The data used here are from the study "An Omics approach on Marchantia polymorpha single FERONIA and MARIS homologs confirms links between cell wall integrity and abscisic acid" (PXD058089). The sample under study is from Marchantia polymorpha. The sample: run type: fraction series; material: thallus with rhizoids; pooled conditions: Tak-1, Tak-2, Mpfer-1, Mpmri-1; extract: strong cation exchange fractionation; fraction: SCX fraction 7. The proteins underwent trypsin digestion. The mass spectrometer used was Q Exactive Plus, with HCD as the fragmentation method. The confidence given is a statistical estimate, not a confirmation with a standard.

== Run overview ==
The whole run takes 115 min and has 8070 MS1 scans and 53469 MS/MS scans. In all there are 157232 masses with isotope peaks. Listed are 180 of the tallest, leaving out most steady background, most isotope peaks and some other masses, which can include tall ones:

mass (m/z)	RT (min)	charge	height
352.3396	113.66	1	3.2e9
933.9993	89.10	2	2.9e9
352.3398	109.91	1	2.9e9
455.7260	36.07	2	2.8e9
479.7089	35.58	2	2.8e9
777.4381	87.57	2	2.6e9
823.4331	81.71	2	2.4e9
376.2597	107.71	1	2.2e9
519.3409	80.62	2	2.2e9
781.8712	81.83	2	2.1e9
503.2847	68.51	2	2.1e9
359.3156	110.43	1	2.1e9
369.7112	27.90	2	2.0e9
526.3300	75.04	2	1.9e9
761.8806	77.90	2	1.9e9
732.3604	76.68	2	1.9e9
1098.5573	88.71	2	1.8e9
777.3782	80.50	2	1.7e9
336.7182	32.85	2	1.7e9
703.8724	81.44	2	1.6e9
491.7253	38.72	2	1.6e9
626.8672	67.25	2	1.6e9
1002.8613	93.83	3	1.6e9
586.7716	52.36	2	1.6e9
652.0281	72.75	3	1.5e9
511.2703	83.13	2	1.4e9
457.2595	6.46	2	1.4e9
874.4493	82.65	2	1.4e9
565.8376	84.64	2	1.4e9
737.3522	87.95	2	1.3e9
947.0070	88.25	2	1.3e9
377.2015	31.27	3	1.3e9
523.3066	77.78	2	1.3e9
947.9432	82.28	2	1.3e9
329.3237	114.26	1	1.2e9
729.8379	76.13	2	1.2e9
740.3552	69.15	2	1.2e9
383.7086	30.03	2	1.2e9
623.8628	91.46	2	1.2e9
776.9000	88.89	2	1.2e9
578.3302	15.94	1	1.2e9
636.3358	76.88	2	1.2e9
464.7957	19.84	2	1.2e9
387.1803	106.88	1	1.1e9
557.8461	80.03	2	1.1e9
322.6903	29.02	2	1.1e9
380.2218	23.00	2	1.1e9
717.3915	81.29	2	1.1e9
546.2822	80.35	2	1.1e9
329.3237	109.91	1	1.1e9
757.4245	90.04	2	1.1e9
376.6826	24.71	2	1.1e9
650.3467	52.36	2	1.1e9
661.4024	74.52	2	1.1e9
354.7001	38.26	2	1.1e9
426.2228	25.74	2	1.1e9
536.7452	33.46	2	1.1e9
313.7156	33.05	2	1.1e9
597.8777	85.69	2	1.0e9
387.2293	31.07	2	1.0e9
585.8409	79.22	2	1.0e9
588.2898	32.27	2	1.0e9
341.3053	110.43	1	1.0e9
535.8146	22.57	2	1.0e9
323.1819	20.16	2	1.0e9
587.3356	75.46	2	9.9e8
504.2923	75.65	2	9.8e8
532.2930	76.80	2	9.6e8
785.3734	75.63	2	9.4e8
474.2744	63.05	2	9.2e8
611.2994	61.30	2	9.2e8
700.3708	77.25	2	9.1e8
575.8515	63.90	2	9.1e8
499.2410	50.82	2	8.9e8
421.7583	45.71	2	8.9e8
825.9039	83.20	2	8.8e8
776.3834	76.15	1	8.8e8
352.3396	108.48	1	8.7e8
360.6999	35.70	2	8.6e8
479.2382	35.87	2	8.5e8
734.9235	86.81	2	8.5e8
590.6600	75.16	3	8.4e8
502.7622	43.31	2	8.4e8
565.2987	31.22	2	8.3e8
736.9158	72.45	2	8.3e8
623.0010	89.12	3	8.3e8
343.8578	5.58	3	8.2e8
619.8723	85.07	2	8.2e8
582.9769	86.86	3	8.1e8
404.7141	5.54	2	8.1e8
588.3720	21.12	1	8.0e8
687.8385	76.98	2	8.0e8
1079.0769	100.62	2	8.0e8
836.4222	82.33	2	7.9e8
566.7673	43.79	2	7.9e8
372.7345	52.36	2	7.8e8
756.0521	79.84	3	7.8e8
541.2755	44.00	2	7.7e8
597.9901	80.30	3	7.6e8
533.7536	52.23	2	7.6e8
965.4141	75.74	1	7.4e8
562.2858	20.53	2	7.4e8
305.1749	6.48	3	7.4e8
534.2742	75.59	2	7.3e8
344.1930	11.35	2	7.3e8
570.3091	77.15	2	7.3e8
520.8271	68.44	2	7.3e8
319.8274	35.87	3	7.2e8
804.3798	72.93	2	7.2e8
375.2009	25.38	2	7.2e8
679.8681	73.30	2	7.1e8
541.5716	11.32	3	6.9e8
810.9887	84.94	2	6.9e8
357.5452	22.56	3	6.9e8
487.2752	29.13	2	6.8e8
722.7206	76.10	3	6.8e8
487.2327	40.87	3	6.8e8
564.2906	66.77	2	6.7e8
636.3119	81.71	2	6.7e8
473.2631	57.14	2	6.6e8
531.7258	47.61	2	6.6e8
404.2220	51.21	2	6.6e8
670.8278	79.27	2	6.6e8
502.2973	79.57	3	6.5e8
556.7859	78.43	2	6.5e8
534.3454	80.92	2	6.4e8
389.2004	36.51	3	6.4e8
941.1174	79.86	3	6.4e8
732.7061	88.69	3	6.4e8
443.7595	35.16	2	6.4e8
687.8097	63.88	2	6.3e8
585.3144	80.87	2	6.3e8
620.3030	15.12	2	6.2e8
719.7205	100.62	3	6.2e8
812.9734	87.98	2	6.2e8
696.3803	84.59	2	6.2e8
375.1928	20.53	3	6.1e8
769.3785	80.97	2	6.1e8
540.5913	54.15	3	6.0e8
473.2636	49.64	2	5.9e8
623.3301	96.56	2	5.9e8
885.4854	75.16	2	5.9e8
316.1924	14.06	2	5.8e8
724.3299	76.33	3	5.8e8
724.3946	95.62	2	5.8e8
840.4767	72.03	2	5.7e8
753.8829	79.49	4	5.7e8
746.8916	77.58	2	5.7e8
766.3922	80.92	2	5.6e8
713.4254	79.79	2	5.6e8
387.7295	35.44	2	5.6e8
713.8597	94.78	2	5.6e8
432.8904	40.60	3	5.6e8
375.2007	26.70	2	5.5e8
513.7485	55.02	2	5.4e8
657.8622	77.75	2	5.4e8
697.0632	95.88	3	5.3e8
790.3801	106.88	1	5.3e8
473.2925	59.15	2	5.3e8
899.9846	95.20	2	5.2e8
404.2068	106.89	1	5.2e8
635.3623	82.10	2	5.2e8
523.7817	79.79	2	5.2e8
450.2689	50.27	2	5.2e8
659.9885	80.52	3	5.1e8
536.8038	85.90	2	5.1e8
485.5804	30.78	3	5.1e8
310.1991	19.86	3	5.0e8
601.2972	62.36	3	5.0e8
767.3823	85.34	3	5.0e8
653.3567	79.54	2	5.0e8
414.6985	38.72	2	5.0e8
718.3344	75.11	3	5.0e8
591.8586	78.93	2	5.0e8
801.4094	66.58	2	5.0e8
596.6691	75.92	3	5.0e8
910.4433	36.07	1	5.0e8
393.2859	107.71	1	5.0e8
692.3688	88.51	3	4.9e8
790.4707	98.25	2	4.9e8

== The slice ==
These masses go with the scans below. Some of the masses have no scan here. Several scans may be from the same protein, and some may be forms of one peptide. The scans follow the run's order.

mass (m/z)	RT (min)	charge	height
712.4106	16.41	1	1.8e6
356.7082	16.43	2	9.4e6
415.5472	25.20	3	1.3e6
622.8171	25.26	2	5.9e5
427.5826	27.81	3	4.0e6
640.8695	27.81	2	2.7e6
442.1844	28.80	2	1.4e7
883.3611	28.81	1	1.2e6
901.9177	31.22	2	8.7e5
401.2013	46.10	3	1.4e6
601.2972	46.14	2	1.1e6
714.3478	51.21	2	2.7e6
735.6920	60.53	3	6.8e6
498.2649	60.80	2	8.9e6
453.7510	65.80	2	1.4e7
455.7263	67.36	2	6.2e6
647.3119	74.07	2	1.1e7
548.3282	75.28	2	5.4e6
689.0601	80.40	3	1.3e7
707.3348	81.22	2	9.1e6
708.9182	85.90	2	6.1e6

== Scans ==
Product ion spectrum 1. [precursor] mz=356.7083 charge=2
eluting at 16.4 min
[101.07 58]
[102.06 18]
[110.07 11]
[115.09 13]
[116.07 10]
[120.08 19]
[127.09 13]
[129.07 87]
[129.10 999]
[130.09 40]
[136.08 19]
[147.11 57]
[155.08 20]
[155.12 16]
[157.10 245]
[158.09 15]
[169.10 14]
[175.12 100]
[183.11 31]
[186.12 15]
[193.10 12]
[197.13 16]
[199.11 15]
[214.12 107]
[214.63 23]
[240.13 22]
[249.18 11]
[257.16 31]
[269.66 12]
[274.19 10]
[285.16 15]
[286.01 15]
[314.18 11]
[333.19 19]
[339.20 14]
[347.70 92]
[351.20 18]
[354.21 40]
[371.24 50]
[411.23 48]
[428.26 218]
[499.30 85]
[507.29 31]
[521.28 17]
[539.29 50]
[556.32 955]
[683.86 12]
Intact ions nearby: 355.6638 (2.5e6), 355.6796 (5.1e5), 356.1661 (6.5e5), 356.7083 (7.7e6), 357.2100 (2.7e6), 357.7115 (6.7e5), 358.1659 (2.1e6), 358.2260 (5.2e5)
Proposed sequence: GVGAGPVR
Reliability: 99%
Could also be: none
Protein: Beta-hexosaminidase (Mp_6g06940, A0AAF6BPB6)
Identified fragments: y1 = 175.12; y2 = 274.19; y3 = 371.24; y4 = 428.26; y4++ = 214.63; y5 = 499.30; y6 = 556.32; b2 = 157.10; b3 = 214.12; b4 = 285.16; y1-NH3 = 158.09; y2-NH3 = 257.16; y3-NH3 = 354.21; y4-NH3 = 411.23; y6-NH3 = 539.29; a2 = 129.10; a3 = 186.12; p-H2O++ = 347.70; GA-CO internal = 101.07; GP-CO internal = 127.09; GA internal = 129.07; GP internal = 155.08; PV internal = 197.13

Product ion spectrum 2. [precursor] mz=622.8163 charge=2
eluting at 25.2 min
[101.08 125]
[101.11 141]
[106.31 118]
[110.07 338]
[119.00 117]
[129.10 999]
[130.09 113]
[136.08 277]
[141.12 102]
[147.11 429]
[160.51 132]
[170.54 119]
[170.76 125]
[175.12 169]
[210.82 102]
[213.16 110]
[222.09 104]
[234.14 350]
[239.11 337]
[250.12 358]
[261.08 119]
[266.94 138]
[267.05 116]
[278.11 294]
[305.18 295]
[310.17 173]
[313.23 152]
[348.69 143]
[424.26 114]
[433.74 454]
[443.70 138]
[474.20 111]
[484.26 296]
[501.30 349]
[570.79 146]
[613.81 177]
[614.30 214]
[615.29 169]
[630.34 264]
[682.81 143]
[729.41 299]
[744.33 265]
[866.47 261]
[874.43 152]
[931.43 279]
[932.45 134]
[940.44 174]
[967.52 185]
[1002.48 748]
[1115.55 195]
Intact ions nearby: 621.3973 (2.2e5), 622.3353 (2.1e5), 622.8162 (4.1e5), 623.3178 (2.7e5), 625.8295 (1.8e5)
Proposed sequence: NYTHVEPVASK
Reliability: 99%
Could also be: none
Protein: Uncharacterized protein (AXG93_4225s1240, A0A176WRS5)
Identified fragments: y1 = 147.11; y2 = 234.14; y3 = 305.18; y5 = 501.30; y6 = 630.34; y7 = 729.41; y8 = 866.47; y8++ = 433.74; y9 = 967.52; y9++ = 484.26; b2 = 278.11; b5 = 615.29; b6 = 744.33; b8 = 940.44; y1-H2O = 129.10; y1-NH3 = 130.09; b2-NH3 = 261.08; a2 = 250.12; p-H2O++ = 613.81; p-NH3++ = 614.30; TH internal = 239.11; imm K = 101.11; imm H = 110.07; imm Y = 136.08

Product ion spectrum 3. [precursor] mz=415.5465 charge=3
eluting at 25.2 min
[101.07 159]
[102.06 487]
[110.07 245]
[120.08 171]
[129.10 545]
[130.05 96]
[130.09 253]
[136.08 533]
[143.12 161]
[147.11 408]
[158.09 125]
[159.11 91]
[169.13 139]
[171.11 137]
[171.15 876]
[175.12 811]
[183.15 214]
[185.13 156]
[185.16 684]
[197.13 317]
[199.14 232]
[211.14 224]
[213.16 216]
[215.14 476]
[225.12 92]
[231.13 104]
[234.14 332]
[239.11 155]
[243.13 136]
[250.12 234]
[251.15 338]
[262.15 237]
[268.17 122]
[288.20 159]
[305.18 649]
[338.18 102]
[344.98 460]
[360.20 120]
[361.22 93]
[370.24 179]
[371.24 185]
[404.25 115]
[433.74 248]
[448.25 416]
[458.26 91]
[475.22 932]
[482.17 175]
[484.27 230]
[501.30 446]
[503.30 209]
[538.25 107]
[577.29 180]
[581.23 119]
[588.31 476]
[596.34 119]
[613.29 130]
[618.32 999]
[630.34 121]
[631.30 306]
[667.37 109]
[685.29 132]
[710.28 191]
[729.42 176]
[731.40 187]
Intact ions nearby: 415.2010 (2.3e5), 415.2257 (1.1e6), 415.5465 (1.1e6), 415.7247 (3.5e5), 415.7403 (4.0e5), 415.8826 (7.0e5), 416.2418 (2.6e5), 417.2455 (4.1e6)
Same neutral mass as scan 2, in a different charge state and at about the same time. Shared peaks include scan 2's y1, y2, y3, y5, y7, y8++ and y9++.
Proposed sequence: NYTHVEPVASK
Reliability: 99%
Could also be: none
Protein: Uncharacterized protein (AXG93_4225s1240, A0A176WRS5)
Identified fragments: y1 = 147.11; y2 = 234.14; y3 = 305.18; y4 = 404.25; y5 = 501.30; y5++ = 251.15; y7 = 729.42; y8++ = 433.74; y9++ = 484.27; y1-H2O = 129.10; y1-NH3 = 130.09; a2 = 250.12; PVA internal = 268.17; THV internal = 338.18; imm E = 102.06; imm H = 110.07; imm Y = 136.08

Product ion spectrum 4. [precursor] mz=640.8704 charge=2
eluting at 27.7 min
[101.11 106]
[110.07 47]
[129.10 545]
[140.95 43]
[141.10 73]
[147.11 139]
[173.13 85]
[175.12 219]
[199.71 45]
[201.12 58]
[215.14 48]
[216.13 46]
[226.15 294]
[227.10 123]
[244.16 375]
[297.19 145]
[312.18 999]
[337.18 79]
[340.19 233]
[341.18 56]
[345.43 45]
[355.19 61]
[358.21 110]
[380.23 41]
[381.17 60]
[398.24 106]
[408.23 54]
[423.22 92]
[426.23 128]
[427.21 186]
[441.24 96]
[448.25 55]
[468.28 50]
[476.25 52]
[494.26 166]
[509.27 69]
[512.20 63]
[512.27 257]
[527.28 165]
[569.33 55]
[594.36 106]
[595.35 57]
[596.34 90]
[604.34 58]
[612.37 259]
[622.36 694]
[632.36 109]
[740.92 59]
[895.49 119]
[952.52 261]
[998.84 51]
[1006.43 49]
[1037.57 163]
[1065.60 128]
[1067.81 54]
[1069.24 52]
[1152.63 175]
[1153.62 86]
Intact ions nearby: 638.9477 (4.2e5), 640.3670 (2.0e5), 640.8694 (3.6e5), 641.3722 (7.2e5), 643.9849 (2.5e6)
Proposed sequence: KSLGPAQQINPK
Reliability: 99%
Could also be: none
Protein: RRM domain-containing protein (AXG93_3340s1120, A0A176VUG4)
Identified fragments: y1 = 147.11; y2 = 244.16; y3 = 358.21; y8 = 895.49; y8++ = 448.25; y9 = 952.52; y10 = 1065.60; y11 = 1152.63; b2 = 216.13; b10 = 1037.57; y1-H2O = 129.10; y2-H2O = 226.15; y3-NH3 = 341.18; a1 = 101.11; p-NH3++ = 632.36; SLGP internal = 355.19

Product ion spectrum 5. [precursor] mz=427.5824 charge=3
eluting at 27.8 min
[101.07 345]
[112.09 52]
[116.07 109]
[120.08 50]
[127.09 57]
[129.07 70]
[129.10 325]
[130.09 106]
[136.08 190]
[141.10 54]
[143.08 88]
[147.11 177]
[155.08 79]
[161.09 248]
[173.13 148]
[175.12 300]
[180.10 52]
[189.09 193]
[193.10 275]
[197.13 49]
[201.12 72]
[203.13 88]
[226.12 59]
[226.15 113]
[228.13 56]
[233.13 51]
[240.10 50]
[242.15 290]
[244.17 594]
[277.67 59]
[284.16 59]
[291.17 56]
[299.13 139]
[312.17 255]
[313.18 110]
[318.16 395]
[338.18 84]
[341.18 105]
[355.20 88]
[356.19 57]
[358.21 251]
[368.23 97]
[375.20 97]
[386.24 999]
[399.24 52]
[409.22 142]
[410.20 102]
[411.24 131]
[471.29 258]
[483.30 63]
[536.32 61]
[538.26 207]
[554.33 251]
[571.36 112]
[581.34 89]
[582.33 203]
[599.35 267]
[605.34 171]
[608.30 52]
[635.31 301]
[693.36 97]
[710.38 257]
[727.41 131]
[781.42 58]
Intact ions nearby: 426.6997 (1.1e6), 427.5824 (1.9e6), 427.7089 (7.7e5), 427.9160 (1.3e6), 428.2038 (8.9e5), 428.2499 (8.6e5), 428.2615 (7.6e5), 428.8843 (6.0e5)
The same neutral mass as scan 4, in a different charge state and at about the same time. The peaks in common include that scan's y1, y2 and y3.
Proposed sequence: KSLGPAQQINPK
Reliability: 99%
Could also be: none
Protein: RRM domain-containing protein (AXG93_3340s1120, A0A176VUG4)
Identified fragments: y1 = 147.11; y2 = 244.17; y3 = 358.21; y4 = 471.29; y5 = 599.35; y6 = 727.41; b4 = 386.24; b5 = 483.30; b5++ = 242.15; b6 = 554.33; b6++ = 277.67; y1-H2O = 129.10; y1-NH3 = 130.09; y2-H2O = 226.15; y3-NH3 = 341.18; y5-NH3 = 582.33; y6-NH3 = 710.38; y7-NH3 = 781.42; b4-H2O = 368.23; b6-H2O = 536.32; GP-CO internal = 127.09; GP internal = 155.08; SL-CO internal = 173.13; SL internal = 201.12; GPA internal = 226.12; IN internal = 228.13; QIN internal = 356.19; imm Q = 101.07

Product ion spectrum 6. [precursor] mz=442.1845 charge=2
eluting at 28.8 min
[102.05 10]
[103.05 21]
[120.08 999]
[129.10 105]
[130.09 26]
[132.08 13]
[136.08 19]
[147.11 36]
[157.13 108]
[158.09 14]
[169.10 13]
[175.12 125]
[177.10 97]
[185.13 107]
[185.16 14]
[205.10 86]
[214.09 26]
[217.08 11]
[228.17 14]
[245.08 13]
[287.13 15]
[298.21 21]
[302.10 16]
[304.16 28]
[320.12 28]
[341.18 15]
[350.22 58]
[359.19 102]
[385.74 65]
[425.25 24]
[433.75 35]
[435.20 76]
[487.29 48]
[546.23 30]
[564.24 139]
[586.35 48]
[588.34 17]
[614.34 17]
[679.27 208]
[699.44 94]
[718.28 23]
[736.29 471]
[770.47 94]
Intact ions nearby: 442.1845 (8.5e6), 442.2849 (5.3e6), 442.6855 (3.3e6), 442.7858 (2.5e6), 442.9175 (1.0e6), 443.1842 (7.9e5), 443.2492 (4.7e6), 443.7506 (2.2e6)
Proposed sequence: FGDEMER
Reliability: 99%
Could also be: none
Protein: RRM domain-containing protein (AXG93_3340s1120, A0A176VUG4)
Identified fragments: y1 = 175.12; y2 = 304.16; y3 = 435.20; y4 = 564.24; y5 = 679.27; y6 = 736.29; b2 = 205.10; b3 = 320.12; y1-NH3 = 158.09; y2-NH3 = 287.13; y4-H2O = 546.23; y6-H2O = 718.28; a2 = 177.10; DE-CO internal = 217.08; DE internal = 245.08; GDE internal = 302.10; imm E = 102.05; imm F = 120.08

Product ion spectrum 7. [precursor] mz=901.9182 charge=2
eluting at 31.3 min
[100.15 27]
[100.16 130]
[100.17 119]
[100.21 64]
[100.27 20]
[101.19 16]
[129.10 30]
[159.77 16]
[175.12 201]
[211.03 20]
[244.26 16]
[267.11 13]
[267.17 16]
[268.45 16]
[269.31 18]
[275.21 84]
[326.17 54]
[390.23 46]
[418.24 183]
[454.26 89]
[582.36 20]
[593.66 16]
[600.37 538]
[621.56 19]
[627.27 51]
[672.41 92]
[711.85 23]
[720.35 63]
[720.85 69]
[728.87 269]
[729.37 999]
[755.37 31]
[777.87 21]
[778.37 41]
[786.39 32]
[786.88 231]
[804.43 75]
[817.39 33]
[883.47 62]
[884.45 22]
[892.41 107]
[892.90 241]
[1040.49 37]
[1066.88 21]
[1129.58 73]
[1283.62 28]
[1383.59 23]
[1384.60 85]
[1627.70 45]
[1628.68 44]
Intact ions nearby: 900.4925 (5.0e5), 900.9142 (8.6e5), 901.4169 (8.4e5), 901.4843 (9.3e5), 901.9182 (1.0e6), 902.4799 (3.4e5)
Proposed sequence: no confident match

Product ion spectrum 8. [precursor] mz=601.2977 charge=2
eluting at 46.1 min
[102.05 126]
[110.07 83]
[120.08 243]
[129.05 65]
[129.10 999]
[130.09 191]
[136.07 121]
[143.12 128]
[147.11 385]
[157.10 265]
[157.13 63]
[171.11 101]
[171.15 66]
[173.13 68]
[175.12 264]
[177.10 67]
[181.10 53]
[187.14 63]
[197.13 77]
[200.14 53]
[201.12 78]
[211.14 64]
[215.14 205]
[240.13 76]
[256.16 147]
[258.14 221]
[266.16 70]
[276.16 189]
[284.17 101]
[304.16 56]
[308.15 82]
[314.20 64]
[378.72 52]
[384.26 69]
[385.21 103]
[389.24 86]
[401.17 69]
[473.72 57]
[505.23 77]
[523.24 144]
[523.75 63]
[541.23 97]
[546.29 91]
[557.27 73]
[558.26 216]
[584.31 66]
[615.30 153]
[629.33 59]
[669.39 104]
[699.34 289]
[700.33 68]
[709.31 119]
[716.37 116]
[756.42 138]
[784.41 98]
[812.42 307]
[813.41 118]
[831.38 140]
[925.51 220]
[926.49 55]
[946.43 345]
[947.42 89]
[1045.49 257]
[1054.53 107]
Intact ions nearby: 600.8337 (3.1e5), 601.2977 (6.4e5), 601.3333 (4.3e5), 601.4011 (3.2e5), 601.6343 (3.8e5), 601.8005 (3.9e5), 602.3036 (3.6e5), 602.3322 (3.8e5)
Proposed sequence: GVVDDSMLTHK
Reliability: 99%
Could also be: none
Protein: Major facilitator superfamily (MFS) profile domain-containing protein (AXG93_1913s1490, A0A176WIV9)
Identified fragments: y1 = 147.11; y2 = 284.17; y3 = 385.21; y5 = 629.33; y6 = 716.37; y7 = 831.38; y8 = 946.43; y8++ = 473.72; y9 = 1045.49; y9++ = 523.24; b2 = 157.10; b3 = 256.16; y1-NH3 = 130.09; y2-H2O = 266.16; y6-NH3 = 699.34; a2 = 129.10; imm H = 110.07

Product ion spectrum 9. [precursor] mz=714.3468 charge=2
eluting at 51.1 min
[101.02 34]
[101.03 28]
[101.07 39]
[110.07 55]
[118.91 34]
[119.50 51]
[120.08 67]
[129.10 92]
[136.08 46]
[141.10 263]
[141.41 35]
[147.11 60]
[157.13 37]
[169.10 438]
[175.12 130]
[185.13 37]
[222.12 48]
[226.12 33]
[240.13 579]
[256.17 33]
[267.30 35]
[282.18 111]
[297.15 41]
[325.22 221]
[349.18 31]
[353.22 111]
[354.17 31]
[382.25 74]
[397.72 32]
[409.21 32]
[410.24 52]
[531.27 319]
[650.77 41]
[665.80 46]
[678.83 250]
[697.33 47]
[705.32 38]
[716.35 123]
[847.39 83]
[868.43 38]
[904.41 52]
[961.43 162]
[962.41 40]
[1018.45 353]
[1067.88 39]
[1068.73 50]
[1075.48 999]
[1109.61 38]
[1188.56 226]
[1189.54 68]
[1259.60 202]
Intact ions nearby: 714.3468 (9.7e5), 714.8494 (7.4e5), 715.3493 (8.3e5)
Proposed sequence: APALGGGGMGQPGAMR
Reliability: 99%
Could also be: none
Protein: Peptidase A2 domain-containing protein (Mp_4g14680, A0AAF6B9X9)
Identified fragments: y1 = 175.12; y5 = 531.27; y7 = 716.35; y8 = 847.39; y9 = 904.41; y10 = 961.43; y11 = 1018.45; y12 = 1075.48; y13 = 1188.56; y14 = 1259.60; y15++ = 678.83; b2 = 169.10; b3 = 240.13; b4 = 353.22; b5 = 410.24; b3-H2O = 222.12; a2 = 141.10; a4 = 325.22; a5 = 382.25; AL-CO internal = 157.13; AL internal = 185.13; QP internal = 226.12; PAL internal = 282.18; QPGA internal = 354.17; imm Q = 101.07

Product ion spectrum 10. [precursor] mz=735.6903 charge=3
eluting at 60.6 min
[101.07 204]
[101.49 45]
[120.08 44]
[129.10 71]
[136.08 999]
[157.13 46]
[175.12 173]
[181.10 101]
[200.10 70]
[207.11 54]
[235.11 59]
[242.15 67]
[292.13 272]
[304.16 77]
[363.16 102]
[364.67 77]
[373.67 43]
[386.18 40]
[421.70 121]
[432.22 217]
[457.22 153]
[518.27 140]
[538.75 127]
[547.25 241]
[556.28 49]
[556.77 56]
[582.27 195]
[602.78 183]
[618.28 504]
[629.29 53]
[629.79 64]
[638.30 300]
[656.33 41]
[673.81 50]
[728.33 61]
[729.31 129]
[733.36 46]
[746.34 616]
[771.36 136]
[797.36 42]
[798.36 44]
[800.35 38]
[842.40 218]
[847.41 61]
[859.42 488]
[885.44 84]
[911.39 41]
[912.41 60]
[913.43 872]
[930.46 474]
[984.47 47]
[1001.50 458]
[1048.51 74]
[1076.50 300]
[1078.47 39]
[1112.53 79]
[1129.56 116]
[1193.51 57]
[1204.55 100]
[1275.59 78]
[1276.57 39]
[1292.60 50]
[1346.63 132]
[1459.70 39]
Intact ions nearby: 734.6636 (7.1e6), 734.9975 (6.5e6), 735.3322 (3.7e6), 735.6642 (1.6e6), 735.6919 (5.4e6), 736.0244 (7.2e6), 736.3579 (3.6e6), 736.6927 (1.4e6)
Proposed sequence: LREEQDAAYQAALQADQER
Reliability: 99%
Could also be: none
Protein: UBX domain-containing protein (AXG93_2490s1380, A0A176W5N8)
Identified fragments: y1 = 175.12; y2 = 304.16; y3 = 432.22; y4 = 547.25; y5 = 618.28; y6 = 746.34; y6++ = 373.67; y7 = 859.42; y8 = 930.46; y9 = 1001.50; y10 = 1129.56; b5 = 656.33; b6 = 771.36; b6++ = 386.18; b7 = 842.40; b7++ = 421.70; b8 = 913.43; b8++ = 457.22; b9 = 1076.50; b9++ = 538.75; b10 = 1204.55; b10++ = 602.78; b11 = 1275.59; b11++ = 638.30; b12 = 1346.63; b12++ = 673.81; y6-H2O = 728.33; y6-NH3 = 729.31; y6-H2O++ = 364.67; y9-NH3 = 984.47; y10-NH3 = 1112.53; y10-H2O++ = 556.28; y10-NH3++ = 556.77; b11-H2O++ = 629.29; b11-NH3++ = 629.79; a8 = 885.44; a9 = 1048.51; QA internal = 200.10; AY-CO internal = 207.11; AY internal = 235.11; LQ internal = 242.15; YQ internal = 292.13; AYQ internal = 363.16; imm Q = 101.07; imm Y = 136.08

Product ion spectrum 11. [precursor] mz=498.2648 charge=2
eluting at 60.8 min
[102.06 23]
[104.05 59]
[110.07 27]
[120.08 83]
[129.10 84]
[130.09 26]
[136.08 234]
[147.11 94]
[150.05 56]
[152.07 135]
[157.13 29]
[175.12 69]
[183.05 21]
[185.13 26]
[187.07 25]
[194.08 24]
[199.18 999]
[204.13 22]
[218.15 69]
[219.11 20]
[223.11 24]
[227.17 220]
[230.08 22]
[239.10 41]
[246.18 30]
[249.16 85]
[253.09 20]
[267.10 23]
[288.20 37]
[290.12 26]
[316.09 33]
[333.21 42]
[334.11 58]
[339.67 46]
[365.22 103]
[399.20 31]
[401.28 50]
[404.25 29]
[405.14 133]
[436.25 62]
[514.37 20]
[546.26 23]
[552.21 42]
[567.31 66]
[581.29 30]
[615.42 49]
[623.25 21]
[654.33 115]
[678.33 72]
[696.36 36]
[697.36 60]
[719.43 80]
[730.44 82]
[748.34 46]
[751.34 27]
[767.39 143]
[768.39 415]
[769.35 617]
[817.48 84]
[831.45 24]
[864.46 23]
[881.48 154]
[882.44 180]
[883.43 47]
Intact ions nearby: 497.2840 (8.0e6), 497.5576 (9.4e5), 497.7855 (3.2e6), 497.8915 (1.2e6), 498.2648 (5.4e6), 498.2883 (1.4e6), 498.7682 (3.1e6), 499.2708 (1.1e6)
Proposed sequence: IIDSMAFAK
Reliability: 99%
Could also be: none
Protein: Beta-hexosaminidase (Mp_6g06940, A0AAF6BPB6)
Identified fragments: y1 = 147.11; y2 = 218.15; y3 = 365.22; y4 = 436.25; y6 = 654.33; y7 = 769.35; y8 = 882.44; b2 = 227.17; y1-H2O = 129.10; y1-NH3 = 130.09; y7-H2O = 751.34; a2 = 199.18; AF internal = 219.11; SMA internal = 290.12; DSM-H2O internal = 316.09; DSM internal = 334.11; DSMA internal = 405.14; imm M = 104.05; imm F = 120.08

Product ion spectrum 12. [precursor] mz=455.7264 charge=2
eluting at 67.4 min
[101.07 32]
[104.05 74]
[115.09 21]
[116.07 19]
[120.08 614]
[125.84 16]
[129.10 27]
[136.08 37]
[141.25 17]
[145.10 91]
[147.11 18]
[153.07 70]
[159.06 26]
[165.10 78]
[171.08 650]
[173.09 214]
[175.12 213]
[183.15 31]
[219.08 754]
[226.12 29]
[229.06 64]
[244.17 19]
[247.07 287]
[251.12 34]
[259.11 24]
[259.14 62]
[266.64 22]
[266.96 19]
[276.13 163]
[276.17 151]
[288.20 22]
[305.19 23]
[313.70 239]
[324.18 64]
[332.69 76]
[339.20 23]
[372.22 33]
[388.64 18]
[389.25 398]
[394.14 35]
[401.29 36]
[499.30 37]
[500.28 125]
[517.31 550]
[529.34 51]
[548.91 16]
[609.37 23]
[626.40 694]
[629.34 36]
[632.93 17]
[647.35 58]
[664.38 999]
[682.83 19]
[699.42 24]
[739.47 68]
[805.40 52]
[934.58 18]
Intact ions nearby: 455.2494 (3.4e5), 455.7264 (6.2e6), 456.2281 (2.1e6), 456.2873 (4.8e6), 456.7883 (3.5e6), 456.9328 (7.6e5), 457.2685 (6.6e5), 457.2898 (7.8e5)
Proposed sequence: DMFQLTR
Reliability: 99%
Could also be: none
Protein: Dihydroorotate dehydrogenase (quinone), mitochondrial (AXG93_2278s1050, A0A176WFY0)
Identified fragments: y1 = 175.12; y2 = 276.17; y3 = 389.25; y4 = 517.31; y5 = 664.38; y5++ = 332.69; b2 = 247.07; b3 = 394.14; y2-NH3 = 259.14; y3-NH3 = 372.22; y4-H2O = 499.30; y4-NH3 = 500.28; y5-NH3 = 647.35; y5-NH3++ = 324.18; b2-H2O = 229.06; a2 = 219.08; FQ internal = 276.13; imm Q = 101.07; imm M = 104.05; imm F = 120.08

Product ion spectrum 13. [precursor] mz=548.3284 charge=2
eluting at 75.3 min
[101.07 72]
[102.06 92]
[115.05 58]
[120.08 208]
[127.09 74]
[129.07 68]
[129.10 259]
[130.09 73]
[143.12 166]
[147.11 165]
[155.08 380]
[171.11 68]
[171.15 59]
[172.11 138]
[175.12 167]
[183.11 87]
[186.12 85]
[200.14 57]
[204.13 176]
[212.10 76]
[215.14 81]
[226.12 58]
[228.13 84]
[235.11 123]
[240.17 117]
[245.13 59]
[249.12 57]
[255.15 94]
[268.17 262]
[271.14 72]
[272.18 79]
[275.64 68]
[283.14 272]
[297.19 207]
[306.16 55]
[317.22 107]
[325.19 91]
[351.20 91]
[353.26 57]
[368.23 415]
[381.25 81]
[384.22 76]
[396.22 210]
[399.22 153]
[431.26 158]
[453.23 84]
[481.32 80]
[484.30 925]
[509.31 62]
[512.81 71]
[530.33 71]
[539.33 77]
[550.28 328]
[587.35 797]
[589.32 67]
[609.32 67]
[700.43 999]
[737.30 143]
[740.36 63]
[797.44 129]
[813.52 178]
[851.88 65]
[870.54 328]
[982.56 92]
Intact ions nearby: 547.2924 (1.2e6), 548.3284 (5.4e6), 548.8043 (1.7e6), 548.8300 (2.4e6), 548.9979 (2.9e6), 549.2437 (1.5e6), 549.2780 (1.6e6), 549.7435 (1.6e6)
Proposed sequence: AGPGILGVNLGK
Reliability: 99%
Could also be: none
Protein: Dihydroorotate dehydrogenase (quinone), mitochondrial (AXG93_2278s1050, A0A176WFY0)
Identified fragments: y1 = 147.11; y2 = 204.13; y3 = 317.22; y4 = 431.26; y5 = 530.33; y6 = 587.35; y7 = 700.43; y8 = 813.52; y9 = 870.54; y10++ = 484.30; y11++ = 512.81; b2 = 129.07; b3 = 226.12; b4 = 283.14; b5 = 396.22; b6 = 509.31; y1-H2O = 129.10; y1-NH3 = 130.09; y2-H2O = 186.12; a2 = 101.07; a4 = 255.15; a5 = 368.23; a6 = 481.32; p-H2O++ = 539.33; GP-CO internal = 127.09; GI-CO internal = 143.12; GP internal = 155.08; GI internal = 171.11; NL-CO internal = 200.14; GPG internal = 212.10; NL internal = 228.13; PGI internal = 268.17; GVN internal = 271.14; GPGI internal = 325.19; PGIL internal = 381.25; LGVN internal = 384.22

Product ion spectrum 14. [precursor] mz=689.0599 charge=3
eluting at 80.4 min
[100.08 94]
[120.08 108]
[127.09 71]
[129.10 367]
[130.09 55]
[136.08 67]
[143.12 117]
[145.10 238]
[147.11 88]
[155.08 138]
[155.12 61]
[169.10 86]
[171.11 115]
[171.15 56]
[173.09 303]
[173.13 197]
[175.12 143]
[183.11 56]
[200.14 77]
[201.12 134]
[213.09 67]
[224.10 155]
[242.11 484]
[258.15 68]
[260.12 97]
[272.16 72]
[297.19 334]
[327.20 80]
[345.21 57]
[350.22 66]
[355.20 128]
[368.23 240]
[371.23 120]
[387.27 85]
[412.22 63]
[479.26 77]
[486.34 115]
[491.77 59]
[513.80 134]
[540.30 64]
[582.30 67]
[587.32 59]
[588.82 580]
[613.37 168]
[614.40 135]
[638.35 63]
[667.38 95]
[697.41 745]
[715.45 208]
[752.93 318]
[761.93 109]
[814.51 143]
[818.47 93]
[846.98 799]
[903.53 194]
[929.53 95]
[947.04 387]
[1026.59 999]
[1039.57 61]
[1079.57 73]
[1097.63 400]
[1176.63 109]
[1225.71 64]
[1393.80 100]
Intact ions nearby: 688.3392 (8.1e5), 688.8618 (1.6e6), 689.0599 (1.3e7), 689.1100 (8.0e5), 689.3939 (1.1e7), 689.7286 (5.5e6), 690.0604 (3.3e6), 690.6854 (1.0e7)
Proposed sequence: ATSLGLEPAKAPDVTQVLVR
Reliability: 99%
Could also be: none
Protein: UBX domain-containing protein (AXG93_2490s1380, A0A176W5N8)
Identified fragments: y1 = 175.12; y3 = 387.27; y4 = 486.34; y5 = 614.40; y6 = 715.45; y7 = 814.51; y8 = 929.53; y9 = 1026.59; y9++ = 513.80; y10 = 1097.63; y11++ = 613.37; y13++ = 697.41; y14++ = 761.93; y15++ = 818.47; y16++ = 846.98; y17++ = 903.53; y18++ = 947.04; b2 = 173.09; b3 = 260.12; b11 = 1039.57; y14-H2O++ = 752.93; b2-H2O = 155.08; b3-H2O = 242.11; b4-H2O = 355.20; b5-H2O = 412.22; a2 = 145.10; LG-CO internal = 143.12; PA internal = 169.10; LG internal = 171.11; SL-CO internal = 173.13; SL-H2O internal = 183.11; AK internal = 200.14; SL internal = 201.12; PD internal = 213.09; SLG internal = 258.15; PAK internal = 297.19; PAKA internal = 368.23; SLGL internal = 371.23

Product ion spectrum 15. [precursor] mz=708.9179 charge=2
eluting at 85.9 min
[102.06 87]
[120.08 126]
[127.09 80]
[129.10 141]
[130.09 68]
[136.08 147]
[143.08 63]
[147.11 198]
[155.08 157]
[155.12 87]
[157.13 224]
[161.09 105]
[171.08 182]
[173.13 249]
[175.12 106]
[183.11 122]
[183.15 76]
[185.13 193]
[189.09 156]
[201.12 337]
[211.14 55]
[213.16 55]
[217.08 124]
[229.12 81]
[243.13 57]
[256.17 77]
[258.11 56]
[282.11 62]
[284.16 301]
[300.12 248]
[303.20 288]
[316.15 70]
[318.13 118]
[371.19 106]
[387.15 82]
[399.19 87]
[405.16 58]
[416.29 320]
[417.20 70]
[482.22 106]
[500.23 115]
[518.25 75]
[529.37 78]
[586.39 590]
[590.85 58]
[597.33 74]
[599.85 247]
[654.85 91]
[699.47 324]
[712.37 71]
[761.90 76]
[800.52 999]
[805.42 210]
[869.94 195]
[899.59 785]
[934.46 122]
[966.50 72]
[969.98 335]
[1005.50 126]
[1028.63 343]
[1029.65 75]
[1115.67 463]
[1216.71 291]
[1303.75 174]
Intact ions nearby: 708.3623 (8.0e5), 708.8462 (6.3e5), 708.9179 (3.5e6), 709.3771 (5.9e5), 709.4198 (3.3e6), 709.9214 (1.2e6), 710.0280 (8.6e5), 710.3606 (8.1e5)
Proposed sequence: LSTSEVTLGILGVK
Reliability: 99%
Could also be: none
Protein: Peptidase A2 domain-containing protein (Mp_4g14680, A0AAF6B9X9)
Identified fragments: y1 = 147.11; y3 = 303.20; y4 = 416.29; y5 = 529.37; y6 = 586.39; y7 = 699.47; y8 = 800.52; y9 = 899.59; y10 = 1028.63; y11 = 1115.67; y12 = 1216.71; y13 = 1303.75; b2 = 201.12; b5 = 518.25; y1-H2O = 129.10; y1-NH3 = 130.09; y12-H2O++ = 599.85; b2-H2O = 183.11; b3-H2O = 284.16; b4-H2O = 371.19; b5-H2O = 500.23; a2 = 173.13; ST-CO internal = 161.09; ST-H2O internal = 171.08; ST internal = 189.09; SE internal = 217.08; EV internal = 229.12; TSE-H2O internal = 300.12; SEV internal = 316.15; TSE internal = 318.13; STSE internal = 405.16; TSEV internal = 417.20; imm E = 102.06

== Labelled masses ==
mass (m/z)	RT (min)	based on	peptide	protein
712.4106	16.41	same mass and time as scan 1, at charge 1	GVGAGPVR	Beta-hexosaminidase (A0AAF6BPB6)
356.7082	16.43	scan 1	GVGAGPVR	Beta-hexosaminidase (A0AAF6BPB6)
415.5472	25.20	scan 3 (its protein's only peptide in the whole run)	NYTHVEPVASK	Uncharacterized protein (A0A176WRS5) (rests on one peptide)
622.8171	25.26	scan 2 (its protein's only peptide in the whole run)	NYTHVEPVASK	Uncharacterized protein (A0A176WRS5) (rests on one peptide)
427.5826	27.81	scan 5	KSLGPAQQINPK	RRM domain-containing protein (A0A176VUG4)
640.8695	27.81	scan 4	KSLGPAQQINPK	RRM domain-containing protein (A0A176VUG4)
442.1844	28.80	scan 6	FGDEMER	RRM domain-containing protein (A0A176VUG4)
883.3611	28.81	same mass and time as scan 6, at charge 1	FGDEMER	RRM domain-containing protein (A0A176VUG4)
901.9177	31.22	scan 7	unknown	-
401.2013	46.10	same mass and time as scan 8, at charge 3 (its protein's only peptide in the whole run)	GVVDDSMLTHK	Major facilitator superfamily (MFS) profile domain-containing protein (A0A176WIV9) (rests on one peptide)
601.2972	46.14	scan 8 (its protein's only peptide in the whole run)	GVVDDSMLTHK	Major facilitator superfamily (MFS) profile domain-containing protein (A0A176WIV9) (rests on one peptide)
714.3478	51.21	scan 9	APALGGGGMGQPGAMR	Peptidase A2 domain-containing protein (A0AAF6B9X9)
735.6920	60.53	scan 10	LREEQDAAYQAALQADQER	UBX domain-containing protein (A0A176W5N8)
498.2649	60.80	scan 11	IIDSMAFAK	Beta-hexosaminidase (A0AAF6BPB6)
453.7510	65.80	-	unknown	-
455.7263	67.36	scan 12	DMFQLTR	Dihydroorotate dehydrogenase (quinone), mitochondrial (A0A176WFY0)
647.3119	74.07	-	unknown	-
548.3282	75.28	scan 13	AGPGILGVNLGK	Dihydroorotate dehydrogenase (quinone), mitochondrial (A0A176WFY0)
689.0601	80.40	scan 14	ATSLGLEPAKAPDVTQVLVR	UBX domain-containing protein (A0A176W5N8)
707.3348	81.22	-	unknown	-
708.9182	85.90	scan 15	LSTSEVTLGILGVK	Peptidase A2 domain-containing protein (A0AAF6B9X9)

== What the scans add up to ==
- Scans 1 and 11: 2 peptides of Beta-hexosaminidase (Mp_6g06940, A0AAF6BPB6). These scans cover residues 239-247 and 546-553 of its 570 residues.
- Scans 4, 5 and 6: 2 peptides of RRM domain-containing protein (AXG93_3340s1120, A0A176VUG4). These scans cover residues 192-198 and 224-235 of its 484 residues.
- Scans 9 and 15: 2 peptides of Peptidase A2 domain-containing protein (Mp_4g14680, A0AAF6B9X9). These scans cover residues 289-302 and 343-358 of its 433 residues.
- Scans 10 and 14: 2 peptides of UBX domain-containing protein (AXG93_2490s1380, A0A176W5N8). These scans cover residues 372-390 and 441-460 of its 533 residues.
- Scans 12 and 13: 2 peptides of Dihydroorotate dehydrogenase (quinone), mitochondrial (AXG93_2278s1050, A0A176WFY0). These scans cover residues 244-255 and 393-399 of its 469 residues.